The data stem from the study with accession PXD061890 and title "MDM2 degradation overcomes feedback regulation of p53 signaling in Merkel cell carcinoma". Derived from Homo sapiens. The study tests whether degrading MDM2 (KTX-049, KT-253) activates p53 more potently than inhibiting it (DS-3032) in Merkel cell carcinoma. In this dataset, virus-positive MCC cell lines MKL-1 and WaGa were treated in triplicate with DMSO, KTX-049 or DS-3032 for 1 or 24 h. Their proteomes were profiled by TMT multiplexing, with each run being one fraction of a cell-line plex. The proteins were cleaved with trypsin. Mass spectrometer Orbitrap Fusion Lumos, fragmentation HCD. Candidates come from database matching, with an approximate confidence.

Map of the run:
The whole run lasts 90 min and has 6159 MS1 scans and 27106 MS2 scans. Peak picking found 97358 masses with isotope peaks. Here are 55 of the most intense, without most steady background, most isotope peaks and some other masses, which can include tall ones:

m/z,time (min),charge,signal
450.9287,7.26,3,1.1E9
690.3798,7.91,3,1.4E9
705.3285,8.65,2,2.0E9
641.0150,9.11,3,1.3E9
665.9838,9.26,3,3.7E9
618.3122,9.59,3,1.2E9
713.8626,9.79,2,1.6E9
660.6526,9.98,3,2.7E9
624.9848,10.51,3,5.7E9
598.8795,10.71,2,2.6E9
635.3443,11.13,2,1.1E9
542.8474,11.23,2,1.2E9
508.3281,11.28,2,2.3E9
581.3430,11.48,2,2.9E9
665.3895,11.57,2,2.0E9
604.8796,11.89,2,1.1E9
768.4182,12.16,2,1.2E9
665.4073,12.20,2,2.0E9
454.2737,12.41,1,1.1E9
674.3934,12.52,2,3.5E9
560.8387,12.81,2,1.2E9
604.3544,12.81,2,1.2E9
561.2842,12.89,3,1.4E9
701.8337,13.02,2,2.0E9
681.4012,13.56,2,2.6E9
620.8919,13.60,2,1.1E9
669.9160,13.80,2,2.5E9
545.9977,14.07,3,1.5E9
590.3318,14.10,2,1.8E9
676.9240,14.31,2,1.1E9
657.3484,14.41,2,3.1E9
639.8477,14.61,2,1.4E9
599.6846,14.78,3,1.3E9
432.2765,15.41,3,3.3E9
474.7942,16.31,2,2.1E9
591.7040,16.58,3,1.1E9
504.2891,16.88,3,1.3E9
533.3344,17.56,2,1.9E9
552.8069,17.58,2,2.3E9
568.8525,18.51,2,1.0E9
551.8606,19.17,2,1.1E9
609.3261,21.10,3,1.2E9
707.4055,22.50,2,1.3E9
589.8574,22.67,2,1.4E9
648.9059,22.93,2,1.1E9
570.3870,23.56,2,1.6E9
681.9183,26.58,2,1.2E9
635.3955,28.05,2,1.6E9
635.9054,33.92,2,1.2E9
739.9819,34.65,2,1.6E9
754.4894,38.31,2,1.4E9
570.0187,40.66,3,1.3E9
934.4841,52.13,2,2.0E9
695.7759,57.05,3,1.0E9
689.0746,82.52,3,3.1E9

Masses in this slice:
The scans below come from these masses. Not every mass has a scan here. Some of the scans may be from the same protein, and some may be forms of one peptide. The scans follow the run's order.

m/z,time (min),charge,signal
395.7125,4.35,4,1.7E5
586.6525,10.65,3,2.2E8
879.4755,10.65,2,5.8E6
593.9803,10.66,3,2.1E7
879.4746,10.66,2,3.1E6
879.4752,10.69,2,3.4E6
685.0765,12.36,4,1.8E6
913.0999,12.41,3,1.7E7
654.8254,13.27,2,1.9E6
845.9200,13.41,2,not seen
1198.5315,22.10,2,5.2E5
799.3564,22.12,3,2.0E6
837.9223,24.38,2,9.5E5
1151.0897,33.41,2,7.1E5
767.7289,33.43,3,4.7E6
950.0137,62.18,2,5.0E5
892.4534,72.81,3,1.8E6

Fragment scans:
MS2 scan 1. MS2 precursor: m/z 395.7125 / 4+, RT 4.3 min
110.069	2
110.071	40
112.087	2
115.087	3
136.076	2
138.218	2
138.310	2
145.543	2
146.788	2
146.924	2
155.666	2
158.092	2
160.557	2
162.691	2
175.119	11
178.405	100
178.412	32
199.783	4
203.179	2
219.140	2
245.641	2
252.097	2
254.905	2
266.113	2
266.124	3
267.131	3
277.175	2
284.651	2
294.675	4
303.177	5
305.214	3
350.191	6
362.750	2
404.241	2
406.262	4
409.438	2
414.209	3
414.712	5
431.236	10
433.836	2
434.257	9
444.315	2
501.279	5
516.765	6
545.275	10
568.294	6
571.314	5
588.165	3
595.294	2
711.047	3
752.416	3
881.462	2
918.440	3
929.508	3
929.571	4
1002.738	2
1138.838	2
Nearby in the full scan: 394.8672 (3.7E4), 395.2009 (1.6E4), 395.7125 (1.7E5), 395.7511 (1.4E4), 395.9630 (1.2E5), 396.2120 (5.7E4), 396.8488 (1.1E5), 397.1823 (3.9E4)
Marked peaks: 110.071 is Imm-H; 175.119 is y(1); 431.236 is y(3); 434.257 is b(1); 350.191 is b(3)^2+; 568.294 is y(4); 571.314 is b(2); 414.712 is b(4)^2+; 303.177 is y(2); 406.262 is a(1); 752.416 is y(6); 305.214 is whole tag; 414.209 is y(3)-NH3; 881.462 is y(7); 284.651 is y(4)^2+; 158.092 is y(1)-NH3; 112.087 is Imm-R-NH3
Top hit: (+304.21)-EHQEALHQQR (confidence 99%)
Source protein: Golgi integral membrane protein 4 (GOLIM4, O00461)

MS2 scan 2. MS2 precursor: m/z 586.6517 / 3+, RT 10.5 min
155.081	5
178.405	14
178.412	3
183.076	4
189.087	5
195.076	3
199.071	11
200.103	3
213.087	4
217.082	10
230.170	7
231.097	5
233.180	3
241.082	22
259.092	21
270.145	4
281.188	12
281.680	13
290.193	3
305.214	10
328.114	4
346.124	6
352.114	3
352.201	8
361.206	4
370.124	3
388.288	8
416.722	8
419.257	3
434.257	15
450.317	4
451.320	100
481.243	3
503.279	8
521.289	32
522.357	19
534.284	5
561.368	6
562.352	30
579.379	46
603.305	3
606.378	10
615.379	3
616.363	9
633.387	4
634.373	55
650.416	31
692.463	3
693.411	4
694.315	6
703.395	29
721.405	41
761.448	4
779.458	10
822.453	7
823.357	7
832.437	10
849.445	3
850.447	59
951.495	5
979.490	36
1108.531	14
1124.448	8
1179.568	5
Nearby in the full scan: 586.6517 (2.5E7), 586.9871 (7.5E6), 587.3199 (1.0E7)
Marked peaks: 451.320 is y(1); 850.447 is b(5); 634.373 is b(3); 579.379 is y(2); 721.405 is b(4); 979.490 is b(6); 521.289 is b(2); 650.416 is y(3); 562.352 is y(2)-NH3; 703.395 is b(4)-H2O; 241.082 is int(EE-H2O); 259.092 is int(EE); 434.257 is b(1); 1108.531 is b(7); 281.680 is y(2)-NH3^2+; 199.071 is int(SE-H2O); 832.437 is b(5)-H2O; 217.082 is int(SE); 606.378 is a(3); 779.458 is y(4); 305.214 is whole tag; 616.363 is b(3)-H2O; 503.279 is b(2)-H2O; 822.453 is a(5); 346.124 is int(SEE); 561.368 is y(2)-H2O; 189.087 is int(SE-CO); 951.495 is a(6); 231.097 is int(EE-CO); 1179.568 is b(8); 328.114 is int(SEE-H2O); 633.387 is y(3)-NH3; 693.411 is a(4); 761.448 is y(4)-H2O; 200.103 is int(AQ); 290.193 is y(2)^2+
Top hit: (+304.21)-ESLSEEEAQK(+304.21) (confidence 99%)
Source protein: Serrate RNA effector molecule homolog (SRRT, Q9BXP5)

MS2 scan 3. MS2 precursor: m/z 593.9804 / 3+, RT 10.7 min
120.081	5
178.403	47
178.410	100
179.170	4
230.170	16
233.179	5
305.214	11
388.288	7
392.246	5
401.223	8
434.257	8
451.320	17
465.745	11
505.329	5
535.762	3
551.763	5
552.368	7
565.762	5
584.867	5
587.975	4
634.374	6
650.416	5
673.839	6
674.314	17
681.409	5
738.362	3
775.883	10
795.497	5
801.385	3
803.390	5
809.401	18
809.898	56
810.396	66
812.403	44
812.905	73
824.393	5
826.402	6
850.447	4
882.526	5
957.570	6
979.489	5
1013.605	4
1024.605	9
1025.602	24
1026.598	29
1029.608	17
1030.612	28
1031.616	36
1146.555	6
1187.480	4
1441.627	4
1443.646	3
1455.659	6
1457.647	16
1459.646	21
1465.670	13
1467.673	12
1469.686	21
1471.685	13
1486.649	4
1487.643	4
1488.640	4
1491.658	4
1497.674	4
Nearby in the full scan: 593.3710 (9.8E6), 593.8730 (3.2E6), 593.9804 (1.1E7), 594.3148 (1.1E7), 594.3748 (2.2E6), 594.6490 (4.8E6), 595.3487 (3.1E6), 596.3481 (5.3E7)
Marked peaks: 451.320 is y(1); 305.214 is whole tag; 465.745 is y(5)^2+; 434.257 is b(1); 401.223 is y(4)^2+; 673.839 is y(9)^2+; 634.374 is b(3); 1146.555 is y(7); 650.416 is y(3); 979.489 is b(6); 850.447 is b(5); 587.975 is parent-H2O^3+
Top hit: (+304.21)-ESLSEEEAQK(+304.21) with a sodium ion in place of a proton (+21.982 Da) (unlocalised) (confidence 40%)
Source protein: Serrate RNA effector molecule homolog (SRRT, Q9BXP5), if the peptide is right

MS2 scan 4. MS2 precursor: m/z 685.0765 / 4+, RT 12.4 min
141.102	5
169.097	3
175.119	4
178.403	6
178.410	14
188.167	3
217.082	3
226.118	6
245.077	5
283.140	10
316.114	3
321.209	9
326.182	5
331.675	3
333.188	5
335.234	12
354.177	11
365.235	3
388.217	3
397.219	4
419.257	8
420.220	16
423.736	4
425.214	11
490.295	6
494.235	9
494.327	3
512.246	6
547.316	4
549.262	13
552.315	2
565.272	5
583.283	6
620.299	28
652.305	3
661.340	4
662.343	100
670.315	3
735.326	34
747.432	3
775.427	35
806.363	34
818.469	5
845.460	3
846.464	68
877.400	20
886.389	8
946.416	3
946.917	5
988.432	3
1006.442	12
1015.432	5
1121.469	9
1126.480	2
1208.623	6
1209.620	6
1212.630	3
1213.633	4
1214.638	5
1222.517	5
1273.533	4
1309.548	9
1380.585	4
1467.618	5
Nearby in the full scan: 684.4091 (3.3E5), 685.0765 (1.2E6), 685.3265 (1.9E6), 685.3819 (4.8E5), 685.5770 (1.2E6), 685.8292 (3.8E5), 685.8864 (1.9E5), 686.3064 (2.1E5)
Marked peaks: 662.343 is b(4); 846.464 is b(6); 775.427 is b(5); 735.326 is y(7); 806.363 is y(8); 620.299 is y(6); 877.400 is y(9); 420.220 is y(4); 549.262 is y(5); 1006.442 is y(10); 425.214 is int(PAGGAA); 354.177 is int(PAGGA); 283.140 is int(PAGG); 1121.469 is y(11); 1309.548 is y(13); 419.257 is b(1); 226.118 is int(PAG); 490.295 is b(2); 141.102 is int(AP-CO); 1222.517 is y(12); 1467.618 is y(15); 333.188 is y(3); 245.077 is int(DE); 818.469 is a(6); 946.917 is y(21)^2+ isotope; 175.119 is y(1); 1380.585 is y(14); 547.316 is b(3); 169.097 is int(AP); 946.416 is y(21)^2+; 217.082 is int(TD); 988.432 is y(10)-H2O; 747.432 is a(5); 316.114 is int(DEA)
Top hit: (+304.21)-NAGDLAPAGGAASASTDEAADAESGTR (confidence 99%)
Source protein: CDKN2A-interacting protein (CDKN2AIP, Q9NXV6)

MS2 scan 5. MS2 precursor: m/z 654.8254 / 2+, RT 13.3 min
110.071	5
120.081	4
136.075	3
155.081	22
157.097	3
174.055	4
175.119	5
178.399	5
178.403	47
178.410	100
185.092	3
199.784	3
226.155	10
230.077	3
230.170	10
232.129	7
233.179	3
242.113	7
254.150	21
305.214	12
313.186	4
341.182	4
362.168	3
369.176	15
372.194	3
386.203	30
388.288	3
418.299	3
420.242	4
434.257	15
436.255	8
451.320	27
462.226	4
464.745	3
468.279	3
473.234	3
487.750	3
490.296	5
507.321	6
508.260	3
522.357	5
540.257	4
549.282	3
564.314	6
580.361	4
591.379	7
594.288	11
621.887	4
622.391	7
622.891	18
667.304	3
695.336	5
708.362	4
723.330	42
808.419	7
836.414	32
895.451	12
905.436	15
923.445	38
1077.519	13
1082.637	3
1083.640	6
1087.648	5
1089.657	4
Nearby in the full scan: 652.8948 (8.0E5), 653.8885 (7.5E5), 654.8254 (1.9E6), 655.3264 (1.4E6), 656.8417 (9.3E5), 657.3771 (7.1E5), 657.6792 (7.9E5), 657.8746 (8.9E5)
Marked peaks: 723.330 is b(3); 923.445 is b(5); 836.414 is b(4); 386.203 is y(4); 254.150 is int(PGV); 369.176 is y(4)-NH3; 905.436 is b(5)-H2O; 434.257 is b(1); 1077.519 is b(7); 305.214 is whole tag; 895.451 is a(5); 594.288 is b(2); 808.419 is a(4); 232.129 is y(2); 242.113 is int(SPG); 695.336 is a(3); 341.182 is int(SPGV); 473.234 is y(5)
Top hit: (+304.21)-EC(+57.02)ELSPGVN (confidence 99%)
Source protein: Serrate RNA effector molecule homolog (SRRT, Q9BXP5)

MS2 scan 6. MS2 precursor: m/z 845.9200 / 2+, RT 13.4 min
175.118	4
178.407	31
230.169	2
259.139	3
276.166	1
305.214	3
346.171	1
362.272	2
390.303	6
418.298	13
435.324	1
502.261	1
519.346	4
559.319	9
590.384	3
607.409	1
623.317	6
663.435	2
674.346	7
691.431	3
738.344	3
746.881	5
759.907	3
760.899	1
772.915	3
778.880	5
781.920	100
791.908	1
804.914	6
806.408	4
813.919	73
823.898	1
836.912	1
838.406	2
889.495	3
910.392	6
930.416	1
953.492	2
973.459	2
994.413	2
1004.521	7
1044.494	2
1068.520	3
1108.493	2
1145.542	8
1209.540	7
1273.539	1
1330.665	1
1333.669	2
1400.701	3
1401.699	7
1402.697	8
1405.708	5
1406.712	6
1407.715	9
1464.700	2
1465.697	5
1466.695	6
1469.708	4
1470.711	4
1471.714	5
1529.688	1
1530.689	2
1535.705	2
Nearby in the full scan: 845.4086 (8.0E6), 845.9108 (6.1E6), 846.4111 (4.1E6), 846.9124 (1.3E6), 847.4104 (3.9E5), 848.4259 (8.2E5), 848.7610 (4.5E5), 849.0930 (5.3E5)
Marked peaks: 813.919 is parent-CH4SO^2+; 418.298 is b(1); 559.319 is y(5)-CH4SO; 674.346 is y(6)-CH4SO; 1209.540 is y(11)-CH4SO; 1004.521 is b(7)-CH4SO; 623.317 is y(5); 390.303 is a(1); 519.346 is b(2); 175.118 is y(1); 305.214 is whole tag; 889.495 is b(6)-CH4SO; 738.344 is y(6); 590.384 is b(3); 691.431 is b(4); 1068.520 is b(7); 259.139 is y(2)-NH3; 953.492 is b(6); 1108.493 is y(10)-CH4SO; 663.435 is a(4); 346.171 is y(3)-NH3; 1273.539 is y(11); 836.912 is parent-H2O^2+; 276.166 is y(2)
Top hit: (+304.21)-ITATM(+15.99)DDM(+15.99)LSTR (confidence 90%)
Source protein: AT-rich interactive domain-containing protein 1A (ARID1A, O14497)

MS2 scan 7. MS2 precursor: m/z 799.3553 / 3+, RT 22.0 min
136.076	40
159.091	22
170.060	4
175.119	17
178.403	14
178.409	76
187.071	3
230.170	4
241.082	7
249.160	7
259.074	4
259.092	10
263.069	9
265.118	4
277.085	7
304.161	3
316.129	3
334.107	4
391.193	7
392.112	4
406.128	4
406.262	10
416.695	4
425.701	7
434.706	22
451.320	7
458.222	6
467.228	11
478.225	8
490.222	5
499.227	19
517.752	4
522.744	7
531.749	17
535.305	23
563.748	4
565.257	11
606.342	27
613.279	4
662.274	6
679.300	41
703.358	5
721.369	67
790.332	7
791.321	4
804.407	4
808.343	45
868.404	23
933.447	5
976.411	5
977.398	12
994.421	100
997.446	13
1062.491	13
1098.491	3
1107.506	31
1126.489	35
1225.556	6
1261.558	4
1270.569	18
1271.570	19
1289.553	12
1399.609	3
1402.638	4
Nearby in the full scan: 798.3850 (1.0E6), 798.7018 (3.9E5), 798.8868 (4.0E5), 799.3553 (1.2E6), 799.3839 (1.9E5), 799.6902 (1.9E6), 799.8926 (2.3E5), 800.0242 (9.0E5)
Marked peaks: 994.421 is y(8); 721.369 is b(4); 808.343 is y(7); 679.300 is y(6); 136.076 is Imm-Y; 1126.489 is b(7); 1107.506 is y(9); 606.342 is b(3); 535.305 is b(2); 868.404 is b(5); 159.091 is Imm-W; 1271.570 is y(10) isotope; 1270.569 is y(10); 175.119 is y(1); 1062.491 is b(7)-CH4SO; 997.446 is b(6); 1289.553 is b(8); 977.398 is y(8)-NH3; 565.257 is y(5); 259.092 is int(EE); 406.262 is b(1); 263.069 is int(DM(+15.99)); 478.225 is y(4); 277.085 is int(M(+15.99)E); 241.082 is int(EE-H2O); 391.193 is y(3); 790.332 is y(7)-H2O; 662.274 is y(6)-NH3; 1225.556 is b(8)-CH4SO; 933.447 is b(6)-CH4SO; 976.411 is y(8)-H2O; 703.358 is b(4)-H2O; 804.407 is b(5)-CH4SO; 259.074 is int(M(+15.99)E-H2O); 392.112 is int(DM(+15.99)E); 791.321 is y(7)-NH3; 1402.638 is b(9); 406.128 is int(M(+15.99)EE); 334.107 is int(ADM(+15.99)); 1261.558 is a(8); 1399.609 is y(11); 1098.491 is a(7); 187.071 is int(AD); 316.129 is int(WE); 304.161 is y(2)
Top hit: (+304.21)-TEADM(+15.99)EEYIWENSSSER (confidence 99%)
Source protein: Small ribosomal subunit protein mS35 (MRPS35, P82673)

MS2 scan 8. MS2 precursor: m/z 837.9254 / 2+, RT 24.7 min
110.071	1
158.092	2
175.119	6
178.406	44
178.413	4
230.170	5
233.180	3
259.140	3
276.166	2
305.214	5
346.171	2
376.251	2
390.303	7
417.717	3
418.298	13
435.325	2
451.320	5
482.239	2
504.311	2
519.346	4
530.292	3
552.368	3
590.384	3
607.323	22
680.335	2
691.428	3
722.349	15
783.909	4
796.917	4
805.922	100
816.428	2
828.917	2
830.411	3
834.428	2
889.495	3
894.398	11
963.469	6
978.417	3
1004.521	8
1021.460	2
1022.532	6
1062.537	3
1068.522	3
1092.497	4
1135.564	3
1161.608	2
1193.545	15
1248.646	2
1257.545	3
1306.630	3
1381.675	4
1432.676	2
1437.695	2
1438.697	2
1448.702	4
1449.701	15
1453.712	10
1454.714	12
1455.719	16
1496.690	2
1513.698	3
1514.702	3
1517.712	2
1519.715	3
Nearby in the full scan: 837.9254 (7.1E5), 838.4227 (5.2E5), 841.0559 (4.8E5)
Against scan 6, this peptide measures about 15.99 Da lighter. Recurring here: scan 6's b(1), b(2), b(3), b(4), b(7), y(1) and y(2). Shifted by that mass: that scan's y(5) to 607.323, y(6) to 722.349, y(11) to 1257.545.
Marked peaks: 805.922 is parent-CH4SO^2+; 607.323 is y(5); 1193.545 is y(11)-CH4SO; 722.349 is y(6); 418.298 is b(1); 1004.521 is b(7)-CH4SO; 390.303 is a(1); 175.119 is y(1); 305.214 is whole tag; 1092.497 is y(10)-CH4SO; 519.346 is b(2); 1381.675 is b(10)-H2O; 1257.545 is y(11); 889.495 is b(6)-CH4SO; 590.384 is b(3); 1135.564 is b(8)-CH4SO; 259.140 is y(2)-NH3; 1068.522 is b(7); 691.428 is b(4); 828.917 is parent-H2O^2+; 1248.646 is b(9)-CH4SO; 346.171 is y(3)-NH3; 1021.460 is y(9)-CH4SO; 158.092 is y(1)-NH3; 276.166 is y(2)
Top hit: (+304.21)-ITATM(+15.99)DDMLSTR (confidence 99%)
Source protein: AT-rich interactive domain-containing protein 1A (ARID1A, O14497)

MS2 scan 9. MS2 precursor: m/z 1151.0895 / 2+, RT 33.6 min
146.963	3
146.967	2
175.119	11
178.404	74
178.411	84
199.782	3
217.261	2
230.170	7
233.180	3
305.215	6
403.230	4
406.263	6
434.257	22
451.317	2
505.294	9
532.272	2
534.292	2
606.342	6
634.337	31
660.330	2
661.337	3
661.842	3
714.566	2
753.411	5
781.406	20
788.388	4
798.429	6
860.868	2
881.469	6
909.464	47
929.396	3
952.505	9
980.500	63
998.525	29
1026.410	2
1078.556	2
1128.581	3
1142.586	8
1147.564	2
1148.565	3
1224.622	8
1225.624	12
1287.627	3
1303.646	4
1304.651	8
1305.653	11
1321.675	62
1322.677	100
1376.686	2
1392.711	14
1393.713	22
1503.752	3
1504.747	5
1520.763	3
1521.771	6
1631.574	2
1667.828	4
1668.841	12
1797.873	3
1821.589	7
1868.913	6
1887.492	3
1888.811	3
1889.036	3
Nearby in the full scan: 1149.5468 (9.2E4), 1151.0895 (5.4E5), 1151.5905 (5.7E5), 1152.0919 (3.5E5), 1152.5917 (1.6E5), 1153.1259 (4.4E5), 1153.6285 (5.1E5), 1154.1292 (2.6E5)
Marked peaks: 1322.677 is y(11) isotope; 980.500 is b(6); 1321.675 is y(11); 909.464 is b(5); 634.337 is b(3); 998.525 is y(8); 434.257 is b(1); 1393.713 is y(12) isotope; 781.406 is b(4); 1392.711 is y(12); 1225.624 is y(10) isotope; 175.119 is y(1); 1305.653 is y(11)-NH3 isotope; 505.294 is b(2); 952.505 is a(6); 1304.651 is y(11)-NH3; 1224.622 is y(10); 881.469 is a(5); 606.342 is a(3); 305.215 is whole tag; 406.263 is a(1); 753.411 is a(4); 1504.747 is y(13)-NH3 isotope; 403.230 is y(3); 1303.646 is b(9); 788.388 is y(6); 1667.828 is y(14); 661.842 is y(11)^2+ isotope; 1503.752 is y(13)-NH3; 1520.763 is y(13); 661.337 is y(11)^2+; 532.272 is y(4); 534.292 is int(PPEPI); 660.330 is y(5)
Top hit: (+304.21)-EAEFQAPPEPIQQEVER (confidence 99%)
Source protein: Golgi integral membrane protein 4 (GOLIM4, O00461)

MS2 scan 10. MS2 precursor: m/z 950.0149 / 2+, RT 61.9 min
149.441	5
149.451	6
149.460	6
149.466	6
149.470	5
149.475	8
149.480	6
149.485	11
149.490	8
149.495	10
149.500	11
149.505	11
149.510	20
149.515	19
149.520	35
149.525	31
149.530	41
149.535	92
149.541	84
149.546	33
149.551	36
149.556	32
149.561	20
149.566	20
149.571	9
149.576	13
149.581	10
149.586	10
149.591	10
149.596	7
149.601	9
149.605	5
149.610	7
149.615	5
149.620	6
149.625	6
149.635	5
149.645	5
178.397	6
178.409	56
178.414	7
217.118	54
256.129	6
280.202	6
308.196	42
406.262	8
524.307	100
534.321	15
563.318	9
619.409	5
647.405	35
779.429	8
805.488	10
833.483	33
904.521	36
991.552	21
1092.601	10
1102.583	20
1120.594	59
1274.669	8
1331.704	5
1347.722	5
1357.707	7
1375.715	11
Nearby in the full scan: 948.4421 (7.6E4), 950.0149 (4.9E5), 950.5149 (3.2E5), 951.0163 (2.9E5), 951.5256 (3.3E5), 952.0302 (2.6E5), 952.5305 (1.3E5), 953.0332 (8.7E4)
Marked peaks: 524.307 is y(5); 1120.594 is b(7); 217.118 is y(2); 308.196 is int(PPL); 904.521 is b(5); 647.405 is b(3); 833.483 is b(4); 991.552 is b(6); 1102.583 is b(7)-H2O; 534.321 is b(2); 1375.715 is b(10); 805.488 is a(4); 1092.601 is a(7); 563.318 is int(PGTPPL); 1274.669 is b(9); 406.262 is b(1); 779.429 is y(8); 1357.707 is b(10)-H2O; 256.129 is int(PGT); 1347.722 is a(10); 619.409 is a(3)
Top hit: (+304.21)-TQLWASEPGTPPLPT (confidence 99%)
Source protein: Serrate RNA effector molecule homolog (SRRT, Q9BXP5)

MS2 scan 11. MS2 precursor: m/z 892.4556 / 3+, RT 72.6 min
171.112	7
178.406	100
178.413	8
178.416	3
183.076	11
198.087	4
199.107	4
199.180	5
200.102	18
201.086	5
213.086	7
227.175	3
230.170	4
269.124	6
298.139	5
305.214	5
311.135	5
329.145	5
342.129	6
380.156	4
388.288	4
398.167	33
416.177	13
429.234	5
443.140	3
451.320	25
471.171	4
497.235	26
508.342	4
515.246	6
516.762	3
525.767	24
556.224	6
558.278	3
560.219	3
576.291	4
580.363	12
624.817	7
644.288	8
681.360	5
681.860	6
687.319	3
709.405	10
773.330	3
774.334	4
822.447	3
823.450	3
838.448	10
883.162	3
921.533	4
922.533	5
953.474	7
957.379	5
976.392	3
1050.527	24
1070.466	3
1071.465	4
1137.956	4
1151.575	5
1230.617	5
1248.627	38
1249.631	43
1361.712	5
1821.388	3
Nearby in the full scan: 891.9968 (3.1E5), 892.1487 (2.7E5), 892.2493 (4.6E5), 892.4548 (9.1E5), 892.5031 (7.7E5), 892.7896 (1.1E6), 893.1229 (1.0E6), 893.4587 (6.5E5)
Marked peaks: 1249.631 is y(8) isotope; 1248.627 is y(8); 398.167 is b(4)-H2O; 497.235 is b(5)-H2O; 451.320 is y(1); 1050.527 is y(6); 525.767 is y(6)^2+; 200.102 is int(AQ); 416.177 is b(4); 580.363 is y(2); 183.076 is b(2)-H2O; 838.448 is y(4); 709.405 is y(3); 644.288 is b(6); 171.112 is int(PT-CO); 953.474 is y(5); 213.086 is int(PD); 624.817 is y(8)^2+; 515.246 is b(5); 681.860 is y(9)^2+ isotope; 342.129 is int(PDE); 311.135 is b(3)-H2O; 957.379 is b(9)-H2O; 201.086 is b(2); 199.180 is int(IL-CO); 305.214 is whole tag; 681.360 is y(9)^2+; 1361.712 is y(9); 1151.575 is y(7); 329.145 is b(3); 429.234 is int(DSIL); 1230.617 is y(8)-H2O; 576.291 is y(7)^2+; 1071.465 is b(10)-H2O isotope; 471.171 is int(PDEE); 199.107 is int(PT); 1070.466 is b(10)-H2O; 773.330 is b(7); 227.175 is int(IL); 516.762 is y(6)-H2O^2+
Top hit: (+42.01)-SAQSVEEDSILIIPTPDEEEK(+304.21) (confidence 99%)
Source protein: Zinc finger protein 24 (ZNF24, P17028)

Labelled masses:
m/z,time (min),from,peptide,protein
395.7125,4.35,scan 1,(+304.21)-EHQEALHQQR,GOLIM4
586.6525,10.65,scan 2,(+304.21)-ESLSEEEAQK(+304.21),SRRT
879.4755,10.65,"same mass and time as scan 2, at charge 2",(+304.21)-ESLSEEEAQK(+304.21),SRRT
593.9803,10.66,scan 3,"(+304.21)-ESLSEEEAQK(+304.21) and a sodium ion in place of a proton (+21.982 Da), position not fixed by the fragments (only a guess)","SRRT, if the peptide is right"
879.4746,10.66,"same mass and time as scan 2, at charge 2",(+304.21)-ESLSEEEAQK(+304.21),SRRT
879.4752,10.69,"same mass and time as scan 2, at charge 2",(+304.21)-ESLSEEEAQK(+304.21),SRRT
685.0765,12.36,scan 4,(+304.21)-NAGDLAPAGGAASASTDEAADAESGTR,CDKN2AIP
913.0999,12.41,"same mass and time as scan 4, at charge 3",(+304.21)-NAGDLAPAGGAASASTDEAADAESGTR,CDKN2AIP
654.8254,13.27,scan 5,(+304.21)-EC(+57.02)ELSPGVN,SRRT
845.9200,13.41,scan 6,(+304.21)-ITATM(+15.99)DDM(+15.99)LSTR,ARID1A
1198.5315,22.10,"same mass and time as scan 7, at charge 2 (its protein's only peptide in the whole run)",(+304.21)-TEADM(+15.99)EEYIWENSSSER,MRPS35 (rests on one peptide)
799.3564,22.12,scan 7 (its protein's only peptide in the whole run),(+304.21)-TEADM(+15.99)EEYIWENSSSER,MRPS35 (rests on one peptide)
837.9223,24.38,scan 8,(+304.21)-ITATM(+15.99)DDMLSTR,ARID1A
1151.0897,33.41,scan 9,(+304.21)-EAEFQAPPEPIQQEVER,GOLIM4
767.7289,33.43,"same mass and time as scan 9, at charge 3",(+304.21)-EAEFQAPPEPIQQEVER,GOLIM4
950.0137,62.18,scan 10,(+304.21)-TQLWASEPGTPPLPT,SRRT
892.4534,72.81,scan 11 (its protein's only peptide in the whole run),(+42.01)-SAQSVEEDSILIIPTPDEEEK(+304.21),ZNF24 (rests on one peptide)

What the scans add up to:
- Scans 1 and 9: 2 peptides of Golgi integral membrane protein 4 (GOLIM4, O00461). These scans cover residues 311-327 and 429-438 of its 696 residues.
- Scans 2, 5 and 10: 3 peptides of Serrate RNA effector molecule homolog (SRRT, Q9BXP5). These scans cover residues 489-497, 535-549 and 678-687 of its 876 residues. Scan 3 may belong here too.